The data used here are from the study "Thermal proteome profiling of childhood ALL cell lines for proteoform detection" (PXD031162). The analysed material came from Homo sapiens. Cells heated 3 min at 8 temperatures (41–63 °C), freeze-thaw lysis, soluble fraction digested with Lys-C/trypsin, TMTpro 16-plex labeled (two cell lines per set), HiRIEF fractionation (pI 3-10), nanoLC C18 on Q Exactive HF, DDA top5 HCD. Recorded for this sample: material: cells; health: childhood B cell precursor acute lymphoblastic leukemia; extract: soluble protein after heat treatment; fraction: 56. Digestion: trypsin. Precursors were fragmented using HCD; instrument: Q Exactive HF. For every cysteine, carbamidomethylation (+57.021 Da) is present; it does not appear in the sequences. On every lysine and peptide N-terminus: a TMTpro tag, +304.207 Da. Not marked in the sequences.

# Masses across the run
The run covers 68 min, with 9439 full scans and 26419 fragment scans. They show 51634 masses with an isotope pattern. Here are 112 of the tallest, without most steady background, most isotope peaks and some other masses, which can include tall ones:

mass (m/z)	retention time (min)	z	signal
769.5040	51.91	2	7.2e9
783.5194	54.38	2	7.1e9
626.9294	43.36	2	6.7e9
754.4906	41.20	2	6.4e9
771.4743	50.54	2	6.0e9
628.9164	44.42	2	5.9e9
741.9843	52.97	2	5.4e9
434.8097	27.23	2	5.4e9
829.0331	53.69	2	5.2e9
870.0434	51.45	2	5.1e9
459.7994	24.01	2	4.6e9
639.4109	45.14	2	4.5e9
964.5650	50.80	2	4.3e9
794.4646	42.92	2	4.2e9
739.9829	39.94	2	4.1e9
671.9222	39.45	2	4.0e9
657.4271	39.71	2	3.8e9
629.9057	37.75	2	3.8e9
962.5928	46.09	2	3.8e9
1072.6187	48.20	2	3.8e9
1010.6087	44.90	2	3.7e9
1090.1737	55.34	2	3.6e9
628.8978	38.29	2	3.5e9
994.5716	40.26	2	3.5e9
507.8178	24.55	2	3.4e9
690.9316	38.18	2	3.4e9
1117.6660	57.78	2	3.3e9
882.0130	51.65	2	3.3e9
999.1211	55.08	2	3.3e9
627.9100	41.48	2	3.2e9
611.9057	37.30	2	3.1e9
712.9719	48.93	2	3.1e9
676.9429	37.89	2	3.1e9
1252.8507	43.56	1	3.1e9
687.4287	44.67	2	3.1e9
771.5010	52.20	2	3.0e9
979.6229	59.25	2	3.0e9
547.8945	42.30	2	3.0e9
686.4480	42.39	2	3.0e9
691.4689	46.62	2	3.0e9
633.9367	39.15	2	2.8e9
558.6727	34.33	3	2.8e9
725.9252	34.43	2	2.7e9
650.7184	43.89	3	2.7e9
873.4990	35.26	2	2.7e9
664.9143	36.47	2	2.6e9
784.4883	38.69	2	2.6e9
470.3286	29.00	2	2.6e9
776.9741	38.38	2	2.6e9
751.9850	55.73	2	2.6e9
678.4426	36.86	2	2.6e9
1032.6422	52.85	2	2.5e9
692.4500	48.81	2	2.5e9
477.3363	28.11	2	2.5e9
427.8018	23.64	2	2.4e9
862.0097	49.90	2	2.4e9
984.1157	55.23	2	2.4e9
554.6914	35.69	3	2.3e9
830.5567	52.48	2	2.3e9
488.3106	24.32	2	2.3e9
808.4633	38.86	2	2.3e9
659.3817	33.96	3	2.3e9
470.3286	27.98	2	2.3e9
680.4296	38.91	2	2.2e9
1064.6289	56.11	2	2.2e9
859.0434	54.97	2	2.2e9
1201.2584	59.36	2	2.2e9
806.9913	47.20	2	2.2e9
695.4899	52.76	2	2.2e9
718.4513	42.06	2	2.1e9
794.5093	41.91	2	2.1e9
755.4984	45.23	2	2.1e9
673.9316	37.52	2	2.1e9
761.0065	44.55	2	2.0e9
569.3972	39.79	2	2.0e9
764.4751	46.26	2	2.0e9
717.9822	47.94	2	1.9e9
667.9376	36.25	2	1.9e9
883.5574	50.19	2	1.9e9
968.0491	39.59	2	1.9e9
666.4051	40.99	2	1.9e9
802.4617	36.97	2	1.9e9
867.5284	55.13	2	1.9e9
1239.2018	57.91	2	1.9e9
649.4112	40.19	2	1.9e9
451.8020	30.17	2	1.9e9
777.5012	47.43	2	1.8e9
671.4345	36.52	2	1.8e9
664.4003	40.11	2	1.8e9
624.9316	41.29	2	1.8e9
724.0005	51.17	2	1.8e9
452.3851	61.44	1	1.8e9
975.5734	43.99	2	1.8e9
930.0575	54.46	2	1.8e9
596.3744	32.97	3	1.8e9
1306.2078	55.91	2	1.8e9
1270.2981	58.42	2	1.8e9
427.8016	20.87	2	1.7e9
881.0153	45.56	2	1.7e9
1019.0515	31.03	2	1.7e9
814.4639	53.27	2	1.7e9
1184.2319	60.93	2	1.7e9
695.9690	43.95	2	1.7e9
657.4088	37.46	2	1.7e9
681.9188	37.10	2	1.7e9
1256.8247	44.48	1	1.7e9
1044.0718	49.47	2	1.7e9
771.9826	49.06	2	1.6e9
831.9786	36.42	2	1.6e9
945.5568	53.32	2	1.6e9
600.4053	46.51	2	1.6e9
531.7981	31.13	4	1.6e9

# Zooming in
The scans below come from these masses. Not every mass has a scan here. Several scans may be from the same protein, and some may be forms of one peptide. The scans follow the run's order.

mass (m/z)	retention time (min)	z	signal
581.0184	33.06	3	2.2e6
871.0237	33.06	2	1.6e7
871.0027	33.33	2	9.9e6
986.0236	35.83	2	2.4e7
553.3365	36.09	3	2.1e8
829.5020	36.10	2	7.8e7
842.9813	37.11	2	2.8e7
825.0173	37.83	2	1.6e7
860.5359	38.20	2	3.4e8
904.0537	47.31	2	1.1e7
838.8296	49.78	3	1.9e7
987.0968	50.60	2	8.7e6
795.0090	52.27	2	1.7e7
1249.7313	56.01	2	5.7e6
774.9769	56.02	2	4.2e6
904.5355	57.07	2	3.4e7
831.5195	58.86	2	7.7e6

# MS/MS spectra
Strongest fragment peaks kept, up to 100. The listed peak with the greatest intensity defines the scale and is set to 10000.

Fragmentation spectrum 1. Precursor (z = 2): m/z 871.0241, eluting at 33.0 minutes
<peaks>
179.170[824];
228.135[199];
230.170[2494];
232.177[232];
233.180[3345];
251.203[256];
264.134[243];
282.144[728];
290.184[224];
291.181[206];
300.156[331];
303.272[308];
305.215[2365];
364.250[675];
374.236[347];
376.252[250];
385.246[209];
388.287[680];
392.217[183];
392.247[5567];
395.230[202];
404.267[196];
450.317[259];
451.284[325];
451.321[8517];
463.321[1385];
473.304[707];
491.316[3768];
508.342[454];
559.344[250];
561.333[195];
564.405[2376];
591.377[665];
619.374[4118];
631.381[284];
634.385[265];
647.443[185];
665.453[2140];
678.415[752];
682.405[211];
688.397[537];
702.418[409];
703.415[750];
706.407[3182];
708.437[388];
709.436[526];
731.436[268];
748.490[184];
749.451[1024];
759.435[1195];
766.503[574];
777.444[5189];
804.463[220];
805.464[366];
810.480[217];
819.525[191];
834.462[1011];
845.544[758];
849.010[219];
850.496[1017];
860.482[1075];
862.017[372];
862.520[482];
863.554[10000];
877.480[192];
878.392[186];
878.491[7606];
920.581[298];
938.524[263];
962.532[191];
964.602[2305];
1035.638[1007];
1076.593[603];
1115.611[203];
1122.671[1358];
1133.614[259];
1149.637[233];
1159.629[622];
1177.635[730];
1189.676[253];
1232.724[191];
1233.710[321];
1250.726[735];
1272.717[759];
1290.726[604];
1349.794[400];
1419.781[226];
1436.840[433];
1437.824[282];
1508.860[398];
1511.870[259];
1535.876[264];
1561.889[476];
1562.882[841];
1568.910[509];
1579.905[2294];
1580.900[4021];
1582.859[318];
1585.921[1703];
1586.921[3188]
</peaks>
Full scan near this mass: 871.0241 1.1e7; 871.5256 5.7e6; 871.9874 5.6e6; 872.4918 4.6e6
Best candidate: SVQSATPTTIK
Confidence: 99%
Alternatives: none in contention
Peaks accounted for: y5 = 863.55, y1 = 451.32, b6 = 878.49, b1 = 392.25, b5 = 777.44, b3 = 619.37, b2 = 491.32, b4 = 706.41, y2 = 564.41, intact tag = 305.22, y6 = 964.60, y3 = 665.45, a2 = 463.32, y8 = 1122.67, b5-18 = 759.44, b6-18 = 860.48, a5 = 749.45, a6 = 850.50, y7 = 1035.64, b10-18 = 1272.72, y5-18 = 845.54, a4 = 678.42, y9 = 1250.73, b9 = 1177.64, internal TPT-18 = 282.14, b2-18 = 473.30, a1 = 364.25, a3 = 591.38, b9-18 = 1159.63, b10 = 1290.73, b8 = 1076.59, y4 = 766.50, b4-18 = 688.40, precursor-18(2+) M+1 = 862.52, y10 = 1349.79, precursor-18(2+) = 862.02, internal TPT = 300.16, y9-17 = 1233.71, internal VQ = 228.14, y9-18 = 1232.72, y3-18 = 647.44, y4-18 = 748.49

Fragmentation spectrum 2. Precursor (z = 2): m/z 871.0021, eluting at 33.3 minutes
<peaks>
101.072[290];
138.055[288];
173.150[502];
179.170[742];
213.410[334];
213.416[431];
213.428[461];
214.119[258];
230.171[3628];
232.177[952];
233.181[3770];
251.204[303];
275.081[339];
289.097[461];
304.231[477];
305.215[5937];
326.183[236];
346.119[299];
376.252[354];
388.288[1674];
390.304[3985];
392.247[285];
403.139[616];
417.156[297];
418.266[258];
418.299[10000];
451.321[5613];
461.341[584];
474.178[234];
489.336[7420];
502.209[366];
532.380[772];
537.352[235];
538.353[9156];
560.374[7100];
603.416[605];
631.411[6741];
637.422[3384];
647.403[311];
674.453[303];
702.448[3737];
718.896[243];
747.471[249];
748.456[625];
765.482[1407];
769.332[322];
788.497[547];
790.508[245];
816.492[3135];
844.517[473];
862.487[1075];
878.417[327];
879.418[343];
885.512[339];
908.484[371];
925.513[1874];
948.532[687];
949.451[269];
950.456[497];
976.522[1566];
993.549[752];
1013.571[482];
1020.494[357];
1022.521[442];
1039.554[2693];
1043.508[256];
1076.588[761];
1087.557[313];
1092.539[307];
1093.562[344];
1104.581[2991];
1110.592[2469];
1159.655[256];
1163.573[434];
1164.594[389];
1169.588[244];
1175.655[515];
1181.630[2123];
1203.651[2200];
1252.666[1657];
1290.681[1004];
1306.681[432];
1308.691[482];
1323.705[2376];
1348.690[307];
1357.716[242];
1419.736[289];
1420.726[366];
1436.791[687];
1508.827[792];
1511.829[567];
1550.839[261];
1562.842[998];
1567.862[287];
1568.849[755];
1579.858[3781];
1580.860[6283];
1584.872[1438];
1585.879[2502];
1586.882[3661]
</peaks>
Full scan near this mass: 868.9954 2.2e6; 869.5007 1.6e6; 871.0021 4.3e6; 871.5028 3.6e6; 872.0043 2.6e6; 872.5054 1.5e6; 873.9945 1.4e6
Best candidate: LAAAANCQVSK
Confidence: 99%
Alternatives: none in contention
Peaks accounted for: b1 = 418.30, y2 = 538.35, b2 = 489.34, b3 = 560.37, b4 = 631.41, intact tag = 305.22, y1 = 451.32, a1 = 390.30, b5 = 702.45, y3 = 637.42, b6 = 816.49, b8 = 1104.58, y6 = 1039.55, y7 = 1110.59, y10 = 1323.71, b9 = 1203.65, y8 = 1181.63, y5 = 925.51, y9 = 1252.67, b7 = 976.52, y4 = 765.48, precursor-17(2+) = 862.49, b10 = 1290.68, a3 = 532.38, a8 = 1076.59, a7 = 948.53, y4-17 = 748.46, internal NCQ = 403.14, a4 = 603.42, a2 = 461.34, a6 = 788.50, a9 = 1175.66, internal CQ = 289.10, y6-17 = 1022.52, y10-17 = 1306.68, y8-17 = 1164.59, y5-17 = 908.48, internal NCQV = 502.21, y7-17 = 1093.56, internal NC = 275.08, b8-17 = 1087.56, a5 = 674.45, internal ANC = 346.12, internal AANC = 417.16, imm(Q) = 101.07, internal AAA = 214.12, y4-18 = 747.47, internal ANCQ = 474.18

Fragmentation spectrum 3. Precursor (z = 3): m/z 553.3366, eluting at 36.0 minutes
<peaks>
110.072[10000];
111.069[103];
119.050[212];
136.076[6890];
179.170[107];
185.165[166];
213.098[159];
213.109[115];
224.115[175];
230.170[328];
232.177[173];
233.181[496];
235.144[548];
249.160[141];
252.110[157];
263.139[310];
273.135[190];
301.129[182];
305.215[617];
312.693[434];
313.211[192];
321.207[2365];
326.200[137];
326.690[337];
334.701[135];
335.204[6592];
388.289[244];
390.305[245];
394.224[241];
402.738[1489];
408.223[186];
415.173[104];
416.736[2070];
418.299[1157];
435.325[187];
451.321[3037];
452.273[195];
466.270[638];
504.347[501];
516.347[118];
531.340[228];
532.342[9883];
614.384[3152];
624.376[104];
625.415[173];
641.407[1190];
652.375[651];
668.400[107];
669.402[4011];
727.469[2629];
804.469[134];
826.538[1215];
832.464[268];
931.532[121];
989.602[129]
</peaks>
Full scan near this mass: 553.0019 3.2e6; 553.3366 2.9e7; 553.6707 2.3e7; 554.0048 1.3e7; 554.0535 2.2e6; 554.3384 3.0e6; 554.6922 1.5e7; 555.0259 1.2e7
Best candidate: LNHYVLYK
Confidence: 99%
Alternatives: none in contention
Peaks accounted for: imm(H) = 110.07, b2 = 532.34, imm(Y) = 136.08, b3(2+) = 335.20, b3 = 669.40, y2 = 614.38, y1 = 451.32, y3 = 727.47, b4(2+) = 416.74, y4 = 826.54, a3 = 641.41, b1 = 418.30, b3-17 = 652.38, b5(2+) = 466.27, intact tag = 305.22, internal YV-28 = 235.14, a2 = 504.35, b3-17(2+) = 326.69, internal YV = 263.14, b4 = 832.46, a1 = 390.31, internal HY-28 = 273.14, b4-17(2+) = 408.22, internal HY = 301.13, internal NH-28 = 224.12, internal NH = 252.11, b3-18(2+) = 326.20, a4 = 804.47, y5 = 989.60, b5 = 931.53, internal NHY = 415.17

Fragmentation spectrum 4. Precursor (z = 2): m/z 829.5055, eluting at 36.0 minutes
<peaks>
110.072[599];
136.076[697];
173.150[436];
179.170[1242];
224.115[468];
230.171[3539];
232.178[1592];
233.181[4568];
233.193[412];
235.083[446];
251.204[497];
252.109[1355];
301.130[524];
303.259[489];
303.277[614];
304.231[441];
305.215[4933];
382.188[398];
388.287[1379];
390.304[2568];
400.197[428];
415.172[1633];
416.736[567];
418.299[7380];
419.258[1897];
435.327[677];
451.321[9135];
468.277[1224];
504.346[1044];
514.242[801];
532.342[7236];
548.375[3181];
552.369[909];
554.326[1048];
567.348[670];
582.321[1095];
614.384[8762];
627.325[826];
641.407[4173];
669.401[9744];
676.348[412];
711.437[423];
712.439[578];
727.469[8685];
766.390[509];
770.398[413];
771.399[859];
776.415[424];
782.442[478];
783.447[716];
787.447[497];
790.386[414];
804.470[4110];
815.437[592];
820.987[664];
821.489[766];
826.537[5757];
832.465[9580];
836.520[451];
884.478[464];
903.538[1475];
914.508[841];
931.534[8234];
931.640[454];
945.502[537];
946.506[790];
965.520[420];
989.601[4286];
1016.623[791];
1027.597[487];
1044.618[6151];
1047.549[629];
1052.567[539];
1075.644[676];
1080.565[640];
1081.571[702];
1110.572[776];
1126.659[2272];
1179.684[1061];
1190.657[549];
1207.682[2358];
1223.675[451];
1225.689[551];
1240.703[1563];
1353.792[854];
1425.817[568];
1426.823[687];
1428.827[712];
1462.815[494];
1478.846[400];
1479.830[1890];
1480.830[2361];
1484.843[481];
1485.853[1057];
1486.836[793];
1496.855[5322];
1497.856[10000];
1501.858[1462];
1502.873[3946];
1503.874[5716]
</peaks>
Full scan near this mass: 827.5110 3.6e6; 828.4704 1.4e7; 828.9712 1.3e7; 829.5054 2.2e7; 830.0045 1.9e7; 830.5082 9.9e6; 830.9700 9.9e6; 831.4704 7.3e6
The same neutral mass as scan 3, at another charge and at about the same time. Shared peaks include that scan's b4, b4(2+), b5, y1, y2, y3, y4 and y5.
Best candidate: LNHYVLYK
Confidence: 99%
Alternatives: none in contention
Peaks accounted for: b3 = 669.40, b4 = 832.47, y1 = 451.32, y2 = 614.38, y3 = 727.47, b5 = 931.53, b1 = 418.30, b2 = 532.34, b6 = 1044.62, y4 = 826.54, intact tag = 305.22, y5 = 989.60, a3 = 641.41, a4 = 804.47, a1 = 390.30, b7 = 1207.68, y6 = 1126.66, internal NHY = 415.17, y7 = 1240.70, a5 = 903.54, internal NH = 252.11, a7 = 1179.68, a2 = 504.35, b5-17 = 914.51, internal NHYV = 514.24, a6 = 1016.62, precursor-17(2+) M+1 = 821.49, imm(Y) = 136.08, precursor-17(2+) = 820.99, imm(H) = 110.07, b4-17 = 815.44, b4(2+) = 416.74, b7-17 = 1190.66, internal HY = 301.13, b6-17 = 1027.60, internal NH-28 = 224.12, y7-17 = 1223.68, internal HYV = 400.20

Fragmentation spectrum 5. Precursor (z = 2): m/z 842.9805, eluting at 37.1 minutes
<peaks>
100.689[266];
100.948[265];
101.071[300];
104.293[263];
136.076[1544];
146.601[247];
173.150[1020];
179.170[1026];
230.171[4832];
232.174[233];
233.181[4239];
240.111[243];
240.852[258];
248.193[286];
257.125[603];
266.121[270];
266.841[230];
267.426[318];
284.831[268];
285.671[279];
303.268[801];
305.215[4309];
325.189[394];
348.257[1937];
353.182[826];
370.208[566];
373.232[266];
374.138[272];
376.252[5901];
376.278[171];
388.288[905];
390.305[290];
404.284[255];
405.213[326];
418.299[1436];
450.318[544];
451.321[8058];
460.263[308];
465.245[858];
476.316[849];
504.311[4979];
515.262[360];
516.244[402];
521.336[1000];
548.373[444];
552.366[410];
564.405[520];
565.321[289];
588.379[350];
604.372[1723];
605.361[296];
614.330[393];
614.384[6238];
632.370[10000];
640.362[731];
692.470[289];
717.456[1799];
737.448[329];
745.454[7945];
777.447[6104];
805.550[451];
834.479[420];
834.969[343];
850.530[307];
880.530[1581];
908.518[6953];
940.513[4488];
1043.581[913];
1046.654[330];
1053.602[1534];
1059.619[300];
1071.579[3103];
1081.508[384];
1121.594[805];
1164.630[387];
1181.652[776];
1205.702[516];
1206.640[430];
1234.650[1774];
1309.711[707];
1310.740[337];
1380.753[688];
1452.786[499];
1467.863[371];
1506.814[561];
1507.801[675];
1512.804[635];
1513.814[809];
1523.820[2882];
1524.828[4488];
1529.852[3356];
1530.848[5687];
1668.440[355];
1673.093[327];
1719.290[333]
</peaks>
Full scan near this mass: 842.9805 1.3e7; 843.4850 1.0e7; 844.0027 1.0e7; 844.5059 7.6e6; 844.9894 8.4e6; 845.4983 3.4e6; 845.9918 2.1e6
Best candidate: AQQLYYYK
Confidence: 99%
Alternatives: none in contention
Peaks accounted for: b3 = 632.37, y1 = 451.32, b4 = 745.45, b5 = 908.52, y2 = 614.38, y3 = 777.45, b1 = 376.25, b2 = 504.31, y4 = 940.51, intact tag = 305.22, b6 = 1071.58, a1 = 348.26, a4 = 717.46, b7 = 1234.65, a3 = 604.37, imm(Y) = 136.08, y5 = 1053.60, a6 = 1043.58, a2 = 476.32, y6 = 1181.65, y7 = 1309.71, internal QQ = 257.13, internal QQL = 370.21, y6-17 = 1164.63, internal QLY = 405.21, imm(Q) = 101.07

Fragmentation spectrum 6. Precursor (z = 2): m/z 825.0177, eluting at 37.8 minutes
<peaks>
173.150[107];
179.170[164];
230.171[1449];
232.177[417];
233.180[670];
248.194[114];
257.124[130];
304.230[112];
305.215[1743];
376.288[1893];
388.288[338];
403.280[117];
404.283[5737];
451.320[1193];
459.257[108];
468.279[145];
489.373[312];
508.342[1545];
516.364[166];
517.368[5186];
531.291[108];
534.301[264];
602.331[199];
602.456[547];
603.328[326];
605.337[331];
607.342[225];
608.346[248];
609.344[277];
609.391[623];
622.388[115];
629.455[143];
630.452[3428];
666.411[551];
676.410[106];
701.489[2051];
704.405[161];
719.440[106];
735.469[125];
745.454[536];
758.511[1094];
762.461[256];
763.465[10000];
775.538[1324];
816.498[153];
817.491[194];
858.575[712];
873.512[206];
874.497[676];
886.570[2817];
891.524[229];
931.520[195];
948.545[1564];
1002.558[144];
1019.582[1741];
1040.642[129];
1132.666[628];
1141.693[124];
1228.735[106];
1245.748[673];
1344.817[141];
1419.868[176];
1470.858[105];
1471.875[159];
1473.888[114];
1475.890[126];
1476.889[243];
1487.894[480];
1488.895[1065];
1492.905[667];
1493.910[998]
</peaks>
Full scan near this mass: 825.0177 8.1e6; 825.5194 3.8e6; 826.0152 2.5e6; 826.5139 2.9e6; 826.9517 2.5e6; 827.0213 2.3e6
Best candidate: VLIAGQPGTGK
Confidence: 99%
Alternatives: none in contention
Peaks accounted for: y5 = 763.47, b1 = 404.28, b2 = 517.37, b3 = 630.45, b6 = 886.57, b4 = 701.49, a1 = 376.29, intact tag = 305.22, y8 = 1019.58, y7 = 948.55, y2 = 508.34, y1 = 451.32, b5 = 758.51, a6 = 858.58, y6-17 = 874.50, y10 = 1245.75, y9 = 1132.67, y3 = 609.39, y4 = 666.41, a3 = 602.46, y5-18 = 745.45, a2 = 489.37, y6 = 891.52, y6-18 = 873.51, y7-17 = 931.52, precursor-17(2+) = 816.50, y8-17 = 1002.56, internal AGQ = 257.12, b8 = 1040.64, b9 = 1141.69, y10-17 = 1228.74

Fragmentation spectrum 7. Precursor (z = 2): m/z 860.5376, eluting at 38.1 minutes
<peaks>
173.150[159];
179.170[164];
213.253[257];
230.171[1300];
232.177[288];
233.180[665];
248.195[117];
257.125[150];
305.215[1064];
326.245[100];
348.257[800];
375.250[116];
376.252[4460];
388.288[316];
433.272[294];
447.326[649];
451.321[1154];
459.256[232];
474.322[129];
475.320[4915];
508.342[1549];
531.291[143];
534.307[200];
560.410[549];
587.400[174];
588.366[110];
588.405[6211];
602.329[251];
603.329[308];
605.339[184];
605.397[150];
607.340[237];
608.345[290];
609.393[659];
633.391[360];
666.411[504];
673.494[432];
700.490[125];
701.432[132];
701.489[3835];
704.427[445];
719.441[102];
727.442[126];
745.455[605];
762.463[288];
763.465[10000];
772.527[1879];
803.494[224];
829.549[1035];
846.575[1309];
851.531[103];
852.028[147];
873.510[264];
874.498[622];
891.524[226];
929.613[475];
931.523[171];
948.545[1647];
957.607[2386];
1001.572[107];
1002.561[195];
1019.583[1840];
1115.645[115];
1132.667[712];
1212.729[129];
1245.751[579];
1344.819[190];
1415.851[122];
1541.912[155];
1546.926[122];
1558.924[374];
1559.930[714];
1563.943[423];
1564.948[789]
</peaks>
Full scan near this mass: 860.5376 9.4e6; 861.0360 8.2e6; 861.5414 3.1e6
Compared with scan 6, this peptide measures about 71.04 Da heavier. Recurring here: that scan's y3, y4, y5, y6, y7, y8, y9 and y10. Shifted by that mass: that scan's b1 to 475.32 (b2 here), b2 to 588.41 (b3 here), b3 to 701.49 (b4 here), b4 to 772.53 (b5 here), b5 to 829.55 (b6 here).
Best candidate: AVLIAGQPGTGK
Confidence: 99%
Alternatives: none in contention
Peaks accounted for: y5 = 763.47, b3 = 588.41, b2 = 475.32, b1 = 376.25, b4 = 701.49, b7 = 957.61, b5 = 772.53, y8 = 1019.58, y7 = 948.55, y2 = 508.34, y1 = 451.32, intact tag = 305.22, b6 = 829.55, a1 = 348.26, y9 = 1132.67, y3 = 609.39, a2 = 447.33, y6-17 = 874.50, y5-18 = 745.46, y10 = 1245.75, a3 = 560.41, y4 = 666.41, a7 = 929.61, a4 = 673.49, y6-18 = 873.51, y6 = 891.52, y8-17 = 1002.56, y11 = 1344.82, y7-17 = 931.52, internal AGQ = 257.13, precursor-17(2+) = 852.03, b10 = 1212.73, y9-17 = 1115.65, y8-18 = 1001.57, precursor-18(2+) = 851.53, internal VLI = 326.25

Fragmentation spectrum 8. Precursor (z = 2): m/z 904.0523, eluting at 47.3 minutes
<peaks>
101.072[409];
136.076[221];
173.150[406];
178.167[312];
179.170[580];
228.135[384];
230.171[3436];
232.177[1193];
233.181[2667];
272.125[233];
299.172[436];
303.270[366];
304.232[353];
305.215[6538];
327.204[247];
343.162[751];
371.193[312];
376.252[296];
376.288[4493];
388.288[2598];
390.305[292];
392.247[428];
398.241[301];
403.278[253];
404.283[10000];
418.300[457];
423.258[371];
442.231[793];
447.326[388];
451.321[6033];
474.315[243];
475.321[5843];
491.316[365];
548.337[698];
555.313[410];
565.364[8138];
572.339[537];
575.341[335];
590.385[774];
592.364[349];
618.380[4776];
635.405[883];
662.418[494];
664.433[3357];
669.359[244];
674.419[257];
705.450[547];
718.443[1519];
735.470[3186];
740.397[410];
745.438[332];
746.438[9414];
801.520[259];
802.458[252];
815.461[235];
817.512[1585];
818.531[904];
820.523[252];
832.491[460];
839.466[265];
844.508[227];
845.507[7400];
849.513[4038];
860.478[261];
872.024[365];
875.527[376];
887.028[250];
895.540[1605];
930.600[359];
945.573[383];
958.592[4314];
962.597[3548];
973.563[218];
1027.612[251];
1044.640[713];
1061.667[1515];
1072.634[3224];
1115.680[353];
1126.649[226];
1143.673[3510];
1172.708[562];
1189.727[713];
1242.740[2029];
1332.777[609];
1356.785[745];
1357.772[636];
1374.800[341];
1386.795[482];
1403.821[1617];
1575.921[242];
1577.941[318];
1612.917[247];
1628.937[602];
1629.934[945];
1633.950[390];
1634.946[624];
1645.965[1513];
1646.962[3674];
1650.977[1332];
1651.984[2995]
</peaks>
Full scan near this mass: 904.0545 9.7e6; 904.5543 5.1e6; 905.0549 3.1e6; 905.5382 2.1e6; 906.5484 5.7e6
Best candidate: VAE(me)QVLNAVNK
Confidence: 90%
Alternatives: none in contention
Peaks accounted for: b1 = 404.28, b4 = 746.44, y2 = 565.36, b5 = 845.51, intact tag = 305.22, y1 = 451.32, b2 = 475.32, b3 = 618.38, a1 = 376.29, b6 = 958.59, y5 = 849.51, y6 = 962.60, b8 = 1143.67, y3 = 664.43, b7 = 1072.63, y4 = 735.47, b9 = 1242.74, y10 = 1403.82, precursor-17(2+) = 895.54, a5 = 817.51, y4-17 = 718.44, y7 = 1061.67, internal AE(me)QV = 442.23, a3 = 590.39, internal AE(me)Q = 343.16, b10 = 1356.79, y7-17 = 1044.64, y8 = 1189.73, y2-17 = 548.34, y9 = 1332.78, y8-17 = 1172.71, y10-17 = 1386.80, y5-17 = 832.49, internal LNA = 299.17, imm(Q) = 101.07, a2 = 447.33, internal QV = 228.14, y6-17 = 945.57, a6 = 930.60, a8 = 1115.68, internal E(me)QV = 371.19, internal VLNA = 398.24, internal VLN = 327.20, internal E(me)Q = 272.13, b8-17 = 1126.65

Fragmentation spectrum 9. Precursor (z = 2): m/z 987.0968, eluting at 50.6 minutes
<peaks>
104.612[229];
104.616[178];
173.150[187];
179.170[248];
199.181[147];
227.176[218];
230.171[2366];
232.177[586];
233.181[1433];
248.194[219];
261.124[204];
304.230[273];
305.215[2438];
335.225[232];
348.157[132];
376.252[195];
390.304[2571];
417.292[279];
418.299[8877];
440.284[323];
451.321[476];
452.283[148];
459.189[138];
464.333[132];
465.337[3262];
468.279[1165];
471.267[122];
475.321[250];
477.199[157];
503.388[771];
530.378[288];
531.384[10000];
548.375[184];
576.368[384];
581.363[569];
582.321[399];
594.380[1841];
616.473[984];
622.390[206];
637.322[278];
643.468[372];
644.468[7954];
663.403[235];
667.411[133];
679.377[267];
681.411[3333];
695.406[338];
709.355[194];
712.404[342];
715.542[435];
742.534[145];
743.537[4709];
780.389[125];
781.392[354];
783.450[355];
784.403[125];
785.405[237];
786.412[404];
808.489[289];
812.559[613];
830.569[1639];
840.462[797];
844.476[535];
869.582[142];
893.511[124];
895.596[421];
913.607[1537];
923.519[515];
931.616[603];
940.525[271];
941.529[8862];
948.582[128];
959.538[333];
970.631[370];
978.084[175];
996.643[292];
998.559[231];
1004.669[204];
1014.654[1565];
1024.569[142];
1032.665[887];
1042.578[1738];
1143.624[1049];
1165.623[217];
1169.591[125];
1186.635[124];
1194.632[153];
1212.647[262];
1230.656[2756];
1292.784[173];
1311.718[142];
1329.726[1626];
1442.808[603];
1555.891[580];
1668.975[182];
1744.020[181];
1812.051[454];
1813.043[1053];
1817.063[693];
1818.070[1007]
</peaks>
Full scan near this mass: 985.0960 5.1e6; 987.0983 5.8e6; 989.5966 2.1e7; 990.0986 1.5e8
Best candidate: LLIVSTTPYSE(me)K
Confidence: 90%
Alternatives: none in contention
Peaks accounted for: b2 = 531.38, b1 = 418.30, y5 = 941.53, b3 = 644.47, b4 = 743.54, y3 = 681.41, y8 = 1230.66, a1 = 390.30, intact tag = 305.22, y2 = 594.38, y6 = 1042.58, b5 = 830.57, y9 = 1329.73, b7-18 = 1014.65, b6-18 = 913.61, y7 = 1143.62, a3 = 616.47, b7 = 1032.67, a2 = 503.39, b5-18 = 812.56, y10 = 1442.81, b6 = 931.62, y11 = 1555.89, y4 = 844.48, y5-18 = 923.52, y1 = 451.32, a4 = 715.54, y2-18 = 576.37, y8-18 = 1212.65, y3-18 = 663.40, internal LI = 227.18, internal PY = 261.12, a7 = 1004.67, precursor-18(2+) = 978.08, b9 = 1292.78, internal LI-28 = 199.18, y9-18 = 1311.72, y6-18 = 1024.57, internal PYS = 348.16

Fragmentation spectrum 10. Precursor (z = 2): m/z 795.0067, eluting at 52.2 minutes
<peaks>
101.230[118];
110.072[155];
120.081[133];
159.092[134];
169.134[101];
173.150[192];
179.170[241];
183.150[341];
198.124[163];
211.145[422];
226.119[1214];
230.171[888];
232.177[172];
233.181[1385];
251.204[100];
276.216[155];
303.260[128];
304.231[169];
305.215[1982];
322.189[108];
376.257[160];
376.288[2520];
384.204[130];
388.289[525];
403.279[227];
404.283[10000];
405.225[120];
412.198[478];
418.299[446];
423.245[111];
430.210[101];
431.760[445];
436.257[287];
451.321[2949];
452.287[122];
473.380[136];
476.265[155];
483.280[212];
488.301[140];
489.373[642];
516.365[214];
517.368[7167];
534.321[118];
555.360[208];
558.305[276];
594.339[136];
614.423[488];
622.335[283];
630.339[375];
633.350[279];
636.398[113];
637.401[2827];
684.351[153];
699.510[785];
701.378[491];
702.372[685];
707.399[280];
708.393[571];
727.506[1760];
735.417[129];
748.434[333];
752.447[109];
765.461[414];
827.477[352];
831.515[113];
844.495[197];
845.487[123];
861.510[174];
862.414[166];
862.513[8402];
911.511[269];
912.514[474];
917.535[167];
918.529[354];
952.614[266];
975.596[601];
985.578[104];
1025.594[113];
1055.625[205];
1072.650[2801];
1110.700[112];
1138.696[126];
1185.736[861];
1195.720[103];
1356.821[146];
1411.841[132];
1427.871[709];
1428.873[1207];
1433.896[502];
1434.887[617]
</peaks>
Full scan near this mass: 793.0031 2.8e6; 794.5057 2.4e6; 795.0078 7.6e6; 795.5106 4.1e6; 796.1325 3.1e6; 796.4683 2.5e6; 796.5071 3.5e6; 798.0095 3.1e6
Best candidate: VIPLPQWK
Confidence: 99%
Alternatives: none in contention
Peaks accounted for: b1 = 404.28, y4 = 862.51, b2 = 517.37, y1 = 451.32, y2 = 637.40, y6 = 1072.65, a1 = 376.29, intact tag = 305.22, b4 = 727.51, internal PQ = 226.12, y7 = 1185.74, a4 = 699.51, a2 = 489.37, y5 = 975.60, b3 = 614.42, internal PQW = 412.20, y4(2+) = 431.76, internal IP = 211.15, y3 = 765.46, internal IP-28 = 183.15, y3-17 = 748.43, internal PLPQ = 436.26, internal PLPQW = 622.34, b6 = 952.61, y6-17 = 1055.63, internal PQ-28 = 198.12, y5(2+) = 488.30, imm(W) = 159.09, b7 = 1138.70, y4-17 = 845.49, a7 = 1110.70, y4-17(2+) = 423.25

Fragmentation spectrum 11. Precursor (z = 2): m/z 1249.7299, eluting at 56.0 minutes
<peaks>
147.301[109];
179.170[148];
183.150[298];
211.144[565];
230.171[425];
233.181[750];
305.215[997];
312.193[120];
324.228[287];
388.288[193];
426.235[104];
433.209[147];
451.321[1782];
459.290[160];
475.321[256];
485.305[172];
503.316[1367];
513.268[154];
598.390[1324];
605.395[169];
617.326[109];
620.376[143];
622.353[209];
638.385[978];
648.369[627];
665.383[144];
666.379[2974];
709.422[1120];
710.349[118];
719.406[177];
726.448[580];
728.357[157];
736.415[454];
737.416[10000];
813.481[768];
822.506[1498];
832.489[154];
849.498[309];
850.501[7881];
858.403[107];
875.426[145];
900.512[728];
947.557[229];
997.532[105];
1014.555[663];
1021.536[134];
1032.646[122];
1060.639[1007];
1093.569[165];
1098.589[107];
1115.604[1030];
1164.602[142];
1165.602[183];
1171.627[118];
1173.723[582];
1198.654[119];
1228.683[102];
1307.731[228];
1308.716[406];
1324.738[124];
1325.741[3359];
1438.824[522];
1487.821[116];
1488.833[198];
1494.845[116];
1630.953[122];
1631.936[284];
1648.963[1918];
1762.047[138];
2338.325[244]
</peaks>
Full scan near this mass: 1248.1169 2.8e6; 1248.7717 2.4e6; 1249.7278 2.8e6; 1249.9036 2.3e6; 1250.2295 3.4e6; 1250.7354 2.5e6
Best candidate: PTYAIPIIPITNSSQFK
Confidence: 99%
Alternatives: none in contention
Peaks accounted for: b4 = 737.42, b5 = 850.50, y9 = 1325.74, b3 = 666.38, y12 = 1648.96, y1 = 451.32, a5 = 822.51, b2 = 503.32, y2 = 598.39, y3-17 = 709.42, y7 = 1115.60, b7 = 1060.64, intact tag = 305.22, a3 = 638.39, y4 = 813.48, y5 = 900.51, y6 = 1014.56, b3-18 = 648.37, b8 = 1173.72, y3 = 726.45, internal IP = 211.14, y10 = 1438.82, y9-17 = 1308.72, internal IP-28 = 183.15, internal IPI = 324.23, y12-17 = 1631.94, a2 = 475.32, b6 = 947.56, y9-18 = 1307.73, b4-18 = 719.41, b2-18 = 485.31, b5-18 = 832.49, internal PITNS = 513.27, y13 = 1762.05, a7 = 1032.65, y12-18 = 1630.95, internal PIT = 312.19, y6-17 = 997.53, internal PITN = 426.24, y8 = 1228.68

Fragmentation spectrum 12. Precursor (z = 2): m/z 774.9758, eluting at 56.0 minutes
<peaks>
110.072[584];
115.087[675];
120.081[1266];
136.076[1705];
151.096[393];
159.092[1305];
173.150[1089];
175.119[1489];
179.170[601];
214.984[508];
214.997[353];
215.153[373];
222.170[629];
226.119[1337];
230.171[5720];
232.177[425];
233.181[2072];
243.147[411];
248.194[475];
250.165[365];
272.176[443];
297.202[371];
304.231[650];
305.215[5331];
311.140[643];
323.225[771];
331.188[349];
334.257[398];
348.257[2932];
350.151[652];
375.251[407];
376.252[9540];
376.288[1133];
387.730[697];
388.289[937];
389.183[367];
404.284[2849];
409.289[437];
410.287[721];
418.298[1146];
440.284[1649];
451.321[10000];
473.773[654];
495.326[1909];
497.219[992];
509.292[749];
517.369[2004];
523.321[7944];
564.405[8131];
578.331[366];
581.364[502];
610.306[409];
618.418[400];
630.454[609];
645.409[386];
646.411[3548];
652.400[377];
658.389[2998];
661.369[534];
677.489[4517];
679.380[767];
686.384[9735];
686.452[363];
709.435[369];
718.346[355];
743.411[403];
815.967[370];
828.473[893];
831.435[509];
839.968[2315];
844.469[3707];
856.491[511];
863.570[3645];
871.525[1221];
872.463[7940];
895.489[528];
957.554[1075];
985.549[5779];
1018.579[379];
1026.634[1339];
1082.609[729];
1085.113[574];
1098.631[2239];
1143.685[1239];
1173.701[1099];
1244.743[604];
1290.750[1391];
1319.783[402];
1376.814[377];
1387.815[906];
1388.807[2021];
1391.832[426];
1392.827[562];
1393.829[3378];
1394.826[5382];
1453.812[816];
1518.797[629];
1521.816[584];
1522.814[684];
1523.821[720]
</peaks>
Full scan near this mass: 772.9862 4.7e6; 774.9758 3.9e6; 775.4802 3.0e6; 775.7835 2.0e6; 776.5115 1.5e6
Best candidate: AFYWILK
Confidence: 99%
Alternatives: none in contention
Peaks accounted for: y1 = 451.32, b3 = 686.38, b1 = 376.25, y2 = 564.41, b2 = 523.32, b4 = 872.46, b5 = 985.55, intact tag = 305.22, y3 = 677.49, a4 = 844.47, y4 = 863.57, a3 = 658.39, a1 = 348.26, b6 = 1098.63, a2 = 495.33, imm(Y) = 136.08, y5 = 1026.63, imm(W) = 159.09, imm(F) = 120.08, y6 = 1173.70, a5 = 957.55, internal FYW = 497.22, internal YW = 350.15, internal FY = 311.14, internal FYWI = 610.31

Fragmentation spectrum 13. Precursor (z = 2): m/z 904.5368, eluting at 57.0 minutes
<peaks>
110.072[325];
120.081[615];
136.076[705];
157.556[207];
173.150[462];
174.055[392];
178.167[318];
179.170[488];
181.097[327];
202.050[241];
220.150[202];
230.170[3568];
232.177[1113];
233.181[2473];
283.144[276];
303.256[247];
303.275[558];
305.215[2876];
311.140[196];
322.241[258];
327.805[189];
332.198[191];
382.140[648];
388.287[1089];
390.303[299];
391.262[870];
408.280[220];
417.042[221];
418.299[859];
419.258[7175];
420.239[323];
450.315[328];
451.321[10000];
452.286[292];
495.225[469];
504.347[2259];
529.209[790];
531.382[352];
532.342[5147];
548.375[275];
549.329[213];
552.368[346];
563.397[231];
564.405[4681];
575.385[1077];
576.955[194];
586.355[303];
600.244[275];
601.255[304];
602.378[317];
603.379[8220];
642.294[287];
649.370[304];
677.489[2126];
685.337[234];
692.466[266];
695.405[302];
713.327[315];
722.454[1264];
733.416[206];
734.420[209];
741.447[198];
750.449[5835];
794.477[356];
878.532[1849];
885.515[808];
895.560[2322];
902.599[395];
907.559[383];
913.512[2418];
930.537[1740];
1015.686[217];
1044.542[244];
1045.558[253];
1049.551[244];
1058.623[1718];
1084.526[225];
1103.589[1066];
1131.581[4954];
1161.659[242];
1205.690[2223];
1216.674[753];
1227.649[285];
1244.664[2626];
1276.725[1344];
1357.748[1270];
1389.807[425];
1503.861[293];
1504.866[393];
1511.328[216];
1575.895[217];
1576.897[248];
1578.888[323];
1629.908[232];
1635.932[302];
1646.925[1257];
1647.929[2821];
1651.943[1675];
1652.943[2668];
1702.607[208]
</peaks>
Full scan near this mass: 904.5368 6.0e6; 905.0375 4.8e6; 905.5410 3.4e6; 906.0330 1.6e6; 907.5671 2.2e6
Against scan 12, this peptide measures about 259.12 Da heavier. Recurring here: scan 12's y1, y2 and y3. Moved by the same mass: scan 12's b4 to 1131.58 (b6 here), b5 to 1244.66 (b7 here), b6 to 1357.75 (b8 here).
Best candidate: NLAFYW(diox)ILK
Confidence: 90%
Alternatives: none in contention
Peaks accounted for: y1 = 451.32, b3 = 603.38, b1 = 419.26, b4 = 750.45, b2 = 532.34, b6 = 1131.58, y2 = 564.41, intact tag = 305.22, b7 = 1244.66, b5 = 913.51, y4 = 895.56, a2 = 504.35, y6 = 1205.69, y3 = 677.49, y4-17 = 878.53, y5 = 1058.62, y7 = 1276.73, b8 = 1357.75, a4 = 722.45, a3 = 575.39, a6 = 1103.59, a1 = 391.26, a5 = 885.52, internal FYW(diox) = 529.21, a7 = 1216.67, imm(Y) = 136.08, internal YW(diox) = 382.14, imm(F) = 120.08, internal YW(diox)I = 495.23, y8 = 1389.81, b3-17 = 586.36, y8(2+) = 695.41, internal FYW(diox)I = 642.29, b7-17 = 1227.65, internal FY-28 = 283.14, internal AFYW(diox) = 600.24, b4-17 = 733.42, internal FY = 311.14, internal LAF = 332.20

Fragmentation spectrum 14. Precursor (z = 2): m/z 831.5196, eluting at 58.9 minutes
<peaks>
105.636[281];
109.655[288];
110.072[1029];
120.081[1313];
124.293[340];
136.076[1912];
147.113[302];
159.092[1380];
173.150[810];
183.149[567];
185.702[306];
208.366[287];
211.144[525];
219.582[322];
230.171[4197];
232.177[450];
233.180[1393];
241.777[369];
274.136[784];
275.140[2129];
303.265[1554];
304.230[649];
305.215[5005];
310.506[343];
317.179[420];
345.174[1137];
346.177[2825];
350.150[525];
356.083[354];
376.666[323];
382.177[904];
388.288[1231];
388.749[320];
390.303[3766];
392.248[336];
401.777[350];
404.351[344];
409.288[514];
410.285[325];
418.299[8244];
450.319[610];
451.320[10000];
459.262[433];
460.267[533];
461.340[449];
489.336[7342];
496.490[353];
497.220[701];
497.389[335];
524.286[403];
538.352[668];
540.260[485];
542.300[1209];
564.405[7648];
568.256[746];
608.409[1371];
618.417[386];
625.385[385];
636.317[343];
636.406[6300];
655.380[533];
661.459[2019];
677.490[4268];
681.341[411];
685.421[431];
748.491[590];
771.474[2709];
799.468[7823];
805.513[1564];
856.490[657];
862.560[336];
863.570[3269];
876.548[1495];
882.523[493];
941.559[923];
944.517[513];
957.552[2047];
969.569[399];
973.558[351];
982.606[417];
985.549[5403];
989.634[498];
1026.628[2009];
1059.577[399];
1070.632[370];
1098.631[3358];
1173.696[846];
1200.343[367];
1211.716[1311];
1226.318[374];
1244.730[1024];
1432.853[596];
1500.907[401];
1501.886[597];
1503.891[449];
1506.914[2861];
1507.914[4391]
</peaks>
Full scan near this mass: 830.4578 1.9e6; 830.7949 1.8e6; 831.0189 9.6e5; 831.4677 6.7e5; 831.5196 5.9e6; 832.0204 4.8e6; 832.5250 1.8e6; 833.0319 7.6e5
Compared with scan 12, this peptide measures about 113.09 Da heavier. Shared peaks include scan 12's y1, y2, y3, y4, y5 and y6. Moved by the same mass: scan 12's b1 to 489.34 (b2 here), b2 to 636.41 (b3 here), b3 to 799.47 (b4 here), b4 to 985.55 (b5 here), b5 to 1098.63 (b6 here).
Best candidate: LAFYWILK
Confidence: 99%
Alternatives: none in contention
Peaks accounted for: y1 = 451.32, b1 = 418.30, b4 = 799.47, y2 = 564.41, b2 = 489.34, b3 = 636.41, b5 = 985.55, intact tag = 305.22, y3 = 677.49, a1 = 390.30, b6 = 1098.63, y4 = 863.57, a4 = 771.47, a5 = 957.55, y5 = 1026.63, imm(Y) = 136.08, imm(W) = 159.09, a3 = 608.41, imm(F) = 120.08, b7 = 1211.72, y7 = 1244.73, internal AFY = 382.18, y6 = 1173.70, internal AFYW = 568.26, internal FYW = 497.22, internal YW = 350.15, a2 = 461.34, a6 = 1070.63

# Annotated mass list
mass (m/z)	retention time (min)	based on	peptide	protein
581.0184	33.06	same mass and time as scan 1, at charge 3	SVQSATPTTIK	GABPA
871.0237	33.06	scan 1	SVQSATPTTIK	GABPA
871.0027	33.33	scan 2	LAAAANCQVSK	EPC1
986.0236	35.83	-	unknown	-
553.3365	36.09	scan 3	LNHYVLYK	PSMD3
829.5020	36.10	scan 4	LNHYVLYK	PSMD3
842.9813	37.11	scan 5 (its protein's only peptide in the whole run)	AQQLYYYK	ARHGAP25 (rests on one peptide)
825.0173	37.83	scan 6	VLIAGQPGTGK	RUVBL2
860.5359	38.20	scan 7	AVLIAGQPGTGK	RUVBL2
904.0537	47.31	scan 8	VAE(me)QVLNAVNK	SCPEP1
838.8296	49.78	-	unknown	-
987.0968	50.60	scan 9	LLIVSTTPYSE(me)K	RUVBL2
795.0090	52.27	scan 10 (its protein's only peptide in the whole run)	VIPLPQWK	SGF29 (rests on one peptide)
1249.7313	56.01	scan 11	PTYAIPIIPITNSSQFK	EPC1
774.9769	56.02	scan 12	AFYWILK	SCPEP1
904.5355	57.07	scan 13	NLAFYW(diox)ILK	SCPEP1
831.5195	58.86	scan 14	LAFYWILK	SCPEP1

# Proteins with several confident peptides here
- Scans 2 and 11: 2 peptides of Enhancer of polycomb homolog 1 (EPC1, Q9H2F5). These scans cover residues 295-311 and 791-801 of its 836 residues.
- Scans 6, 7 and 9: 3 peptides of RuvB-like 2 (RUVBL2, Q9Y230). These scans cover residues 72-83 and 354-365 of its 463 residues.
- Scans 8, 12, 13 and 14: 4 peptides of Retinoid-inducible serine carboxypeptidase (SCPEP1, Q9HB40). These scans cover residues 233-243 and 420-428 of its 452 residues.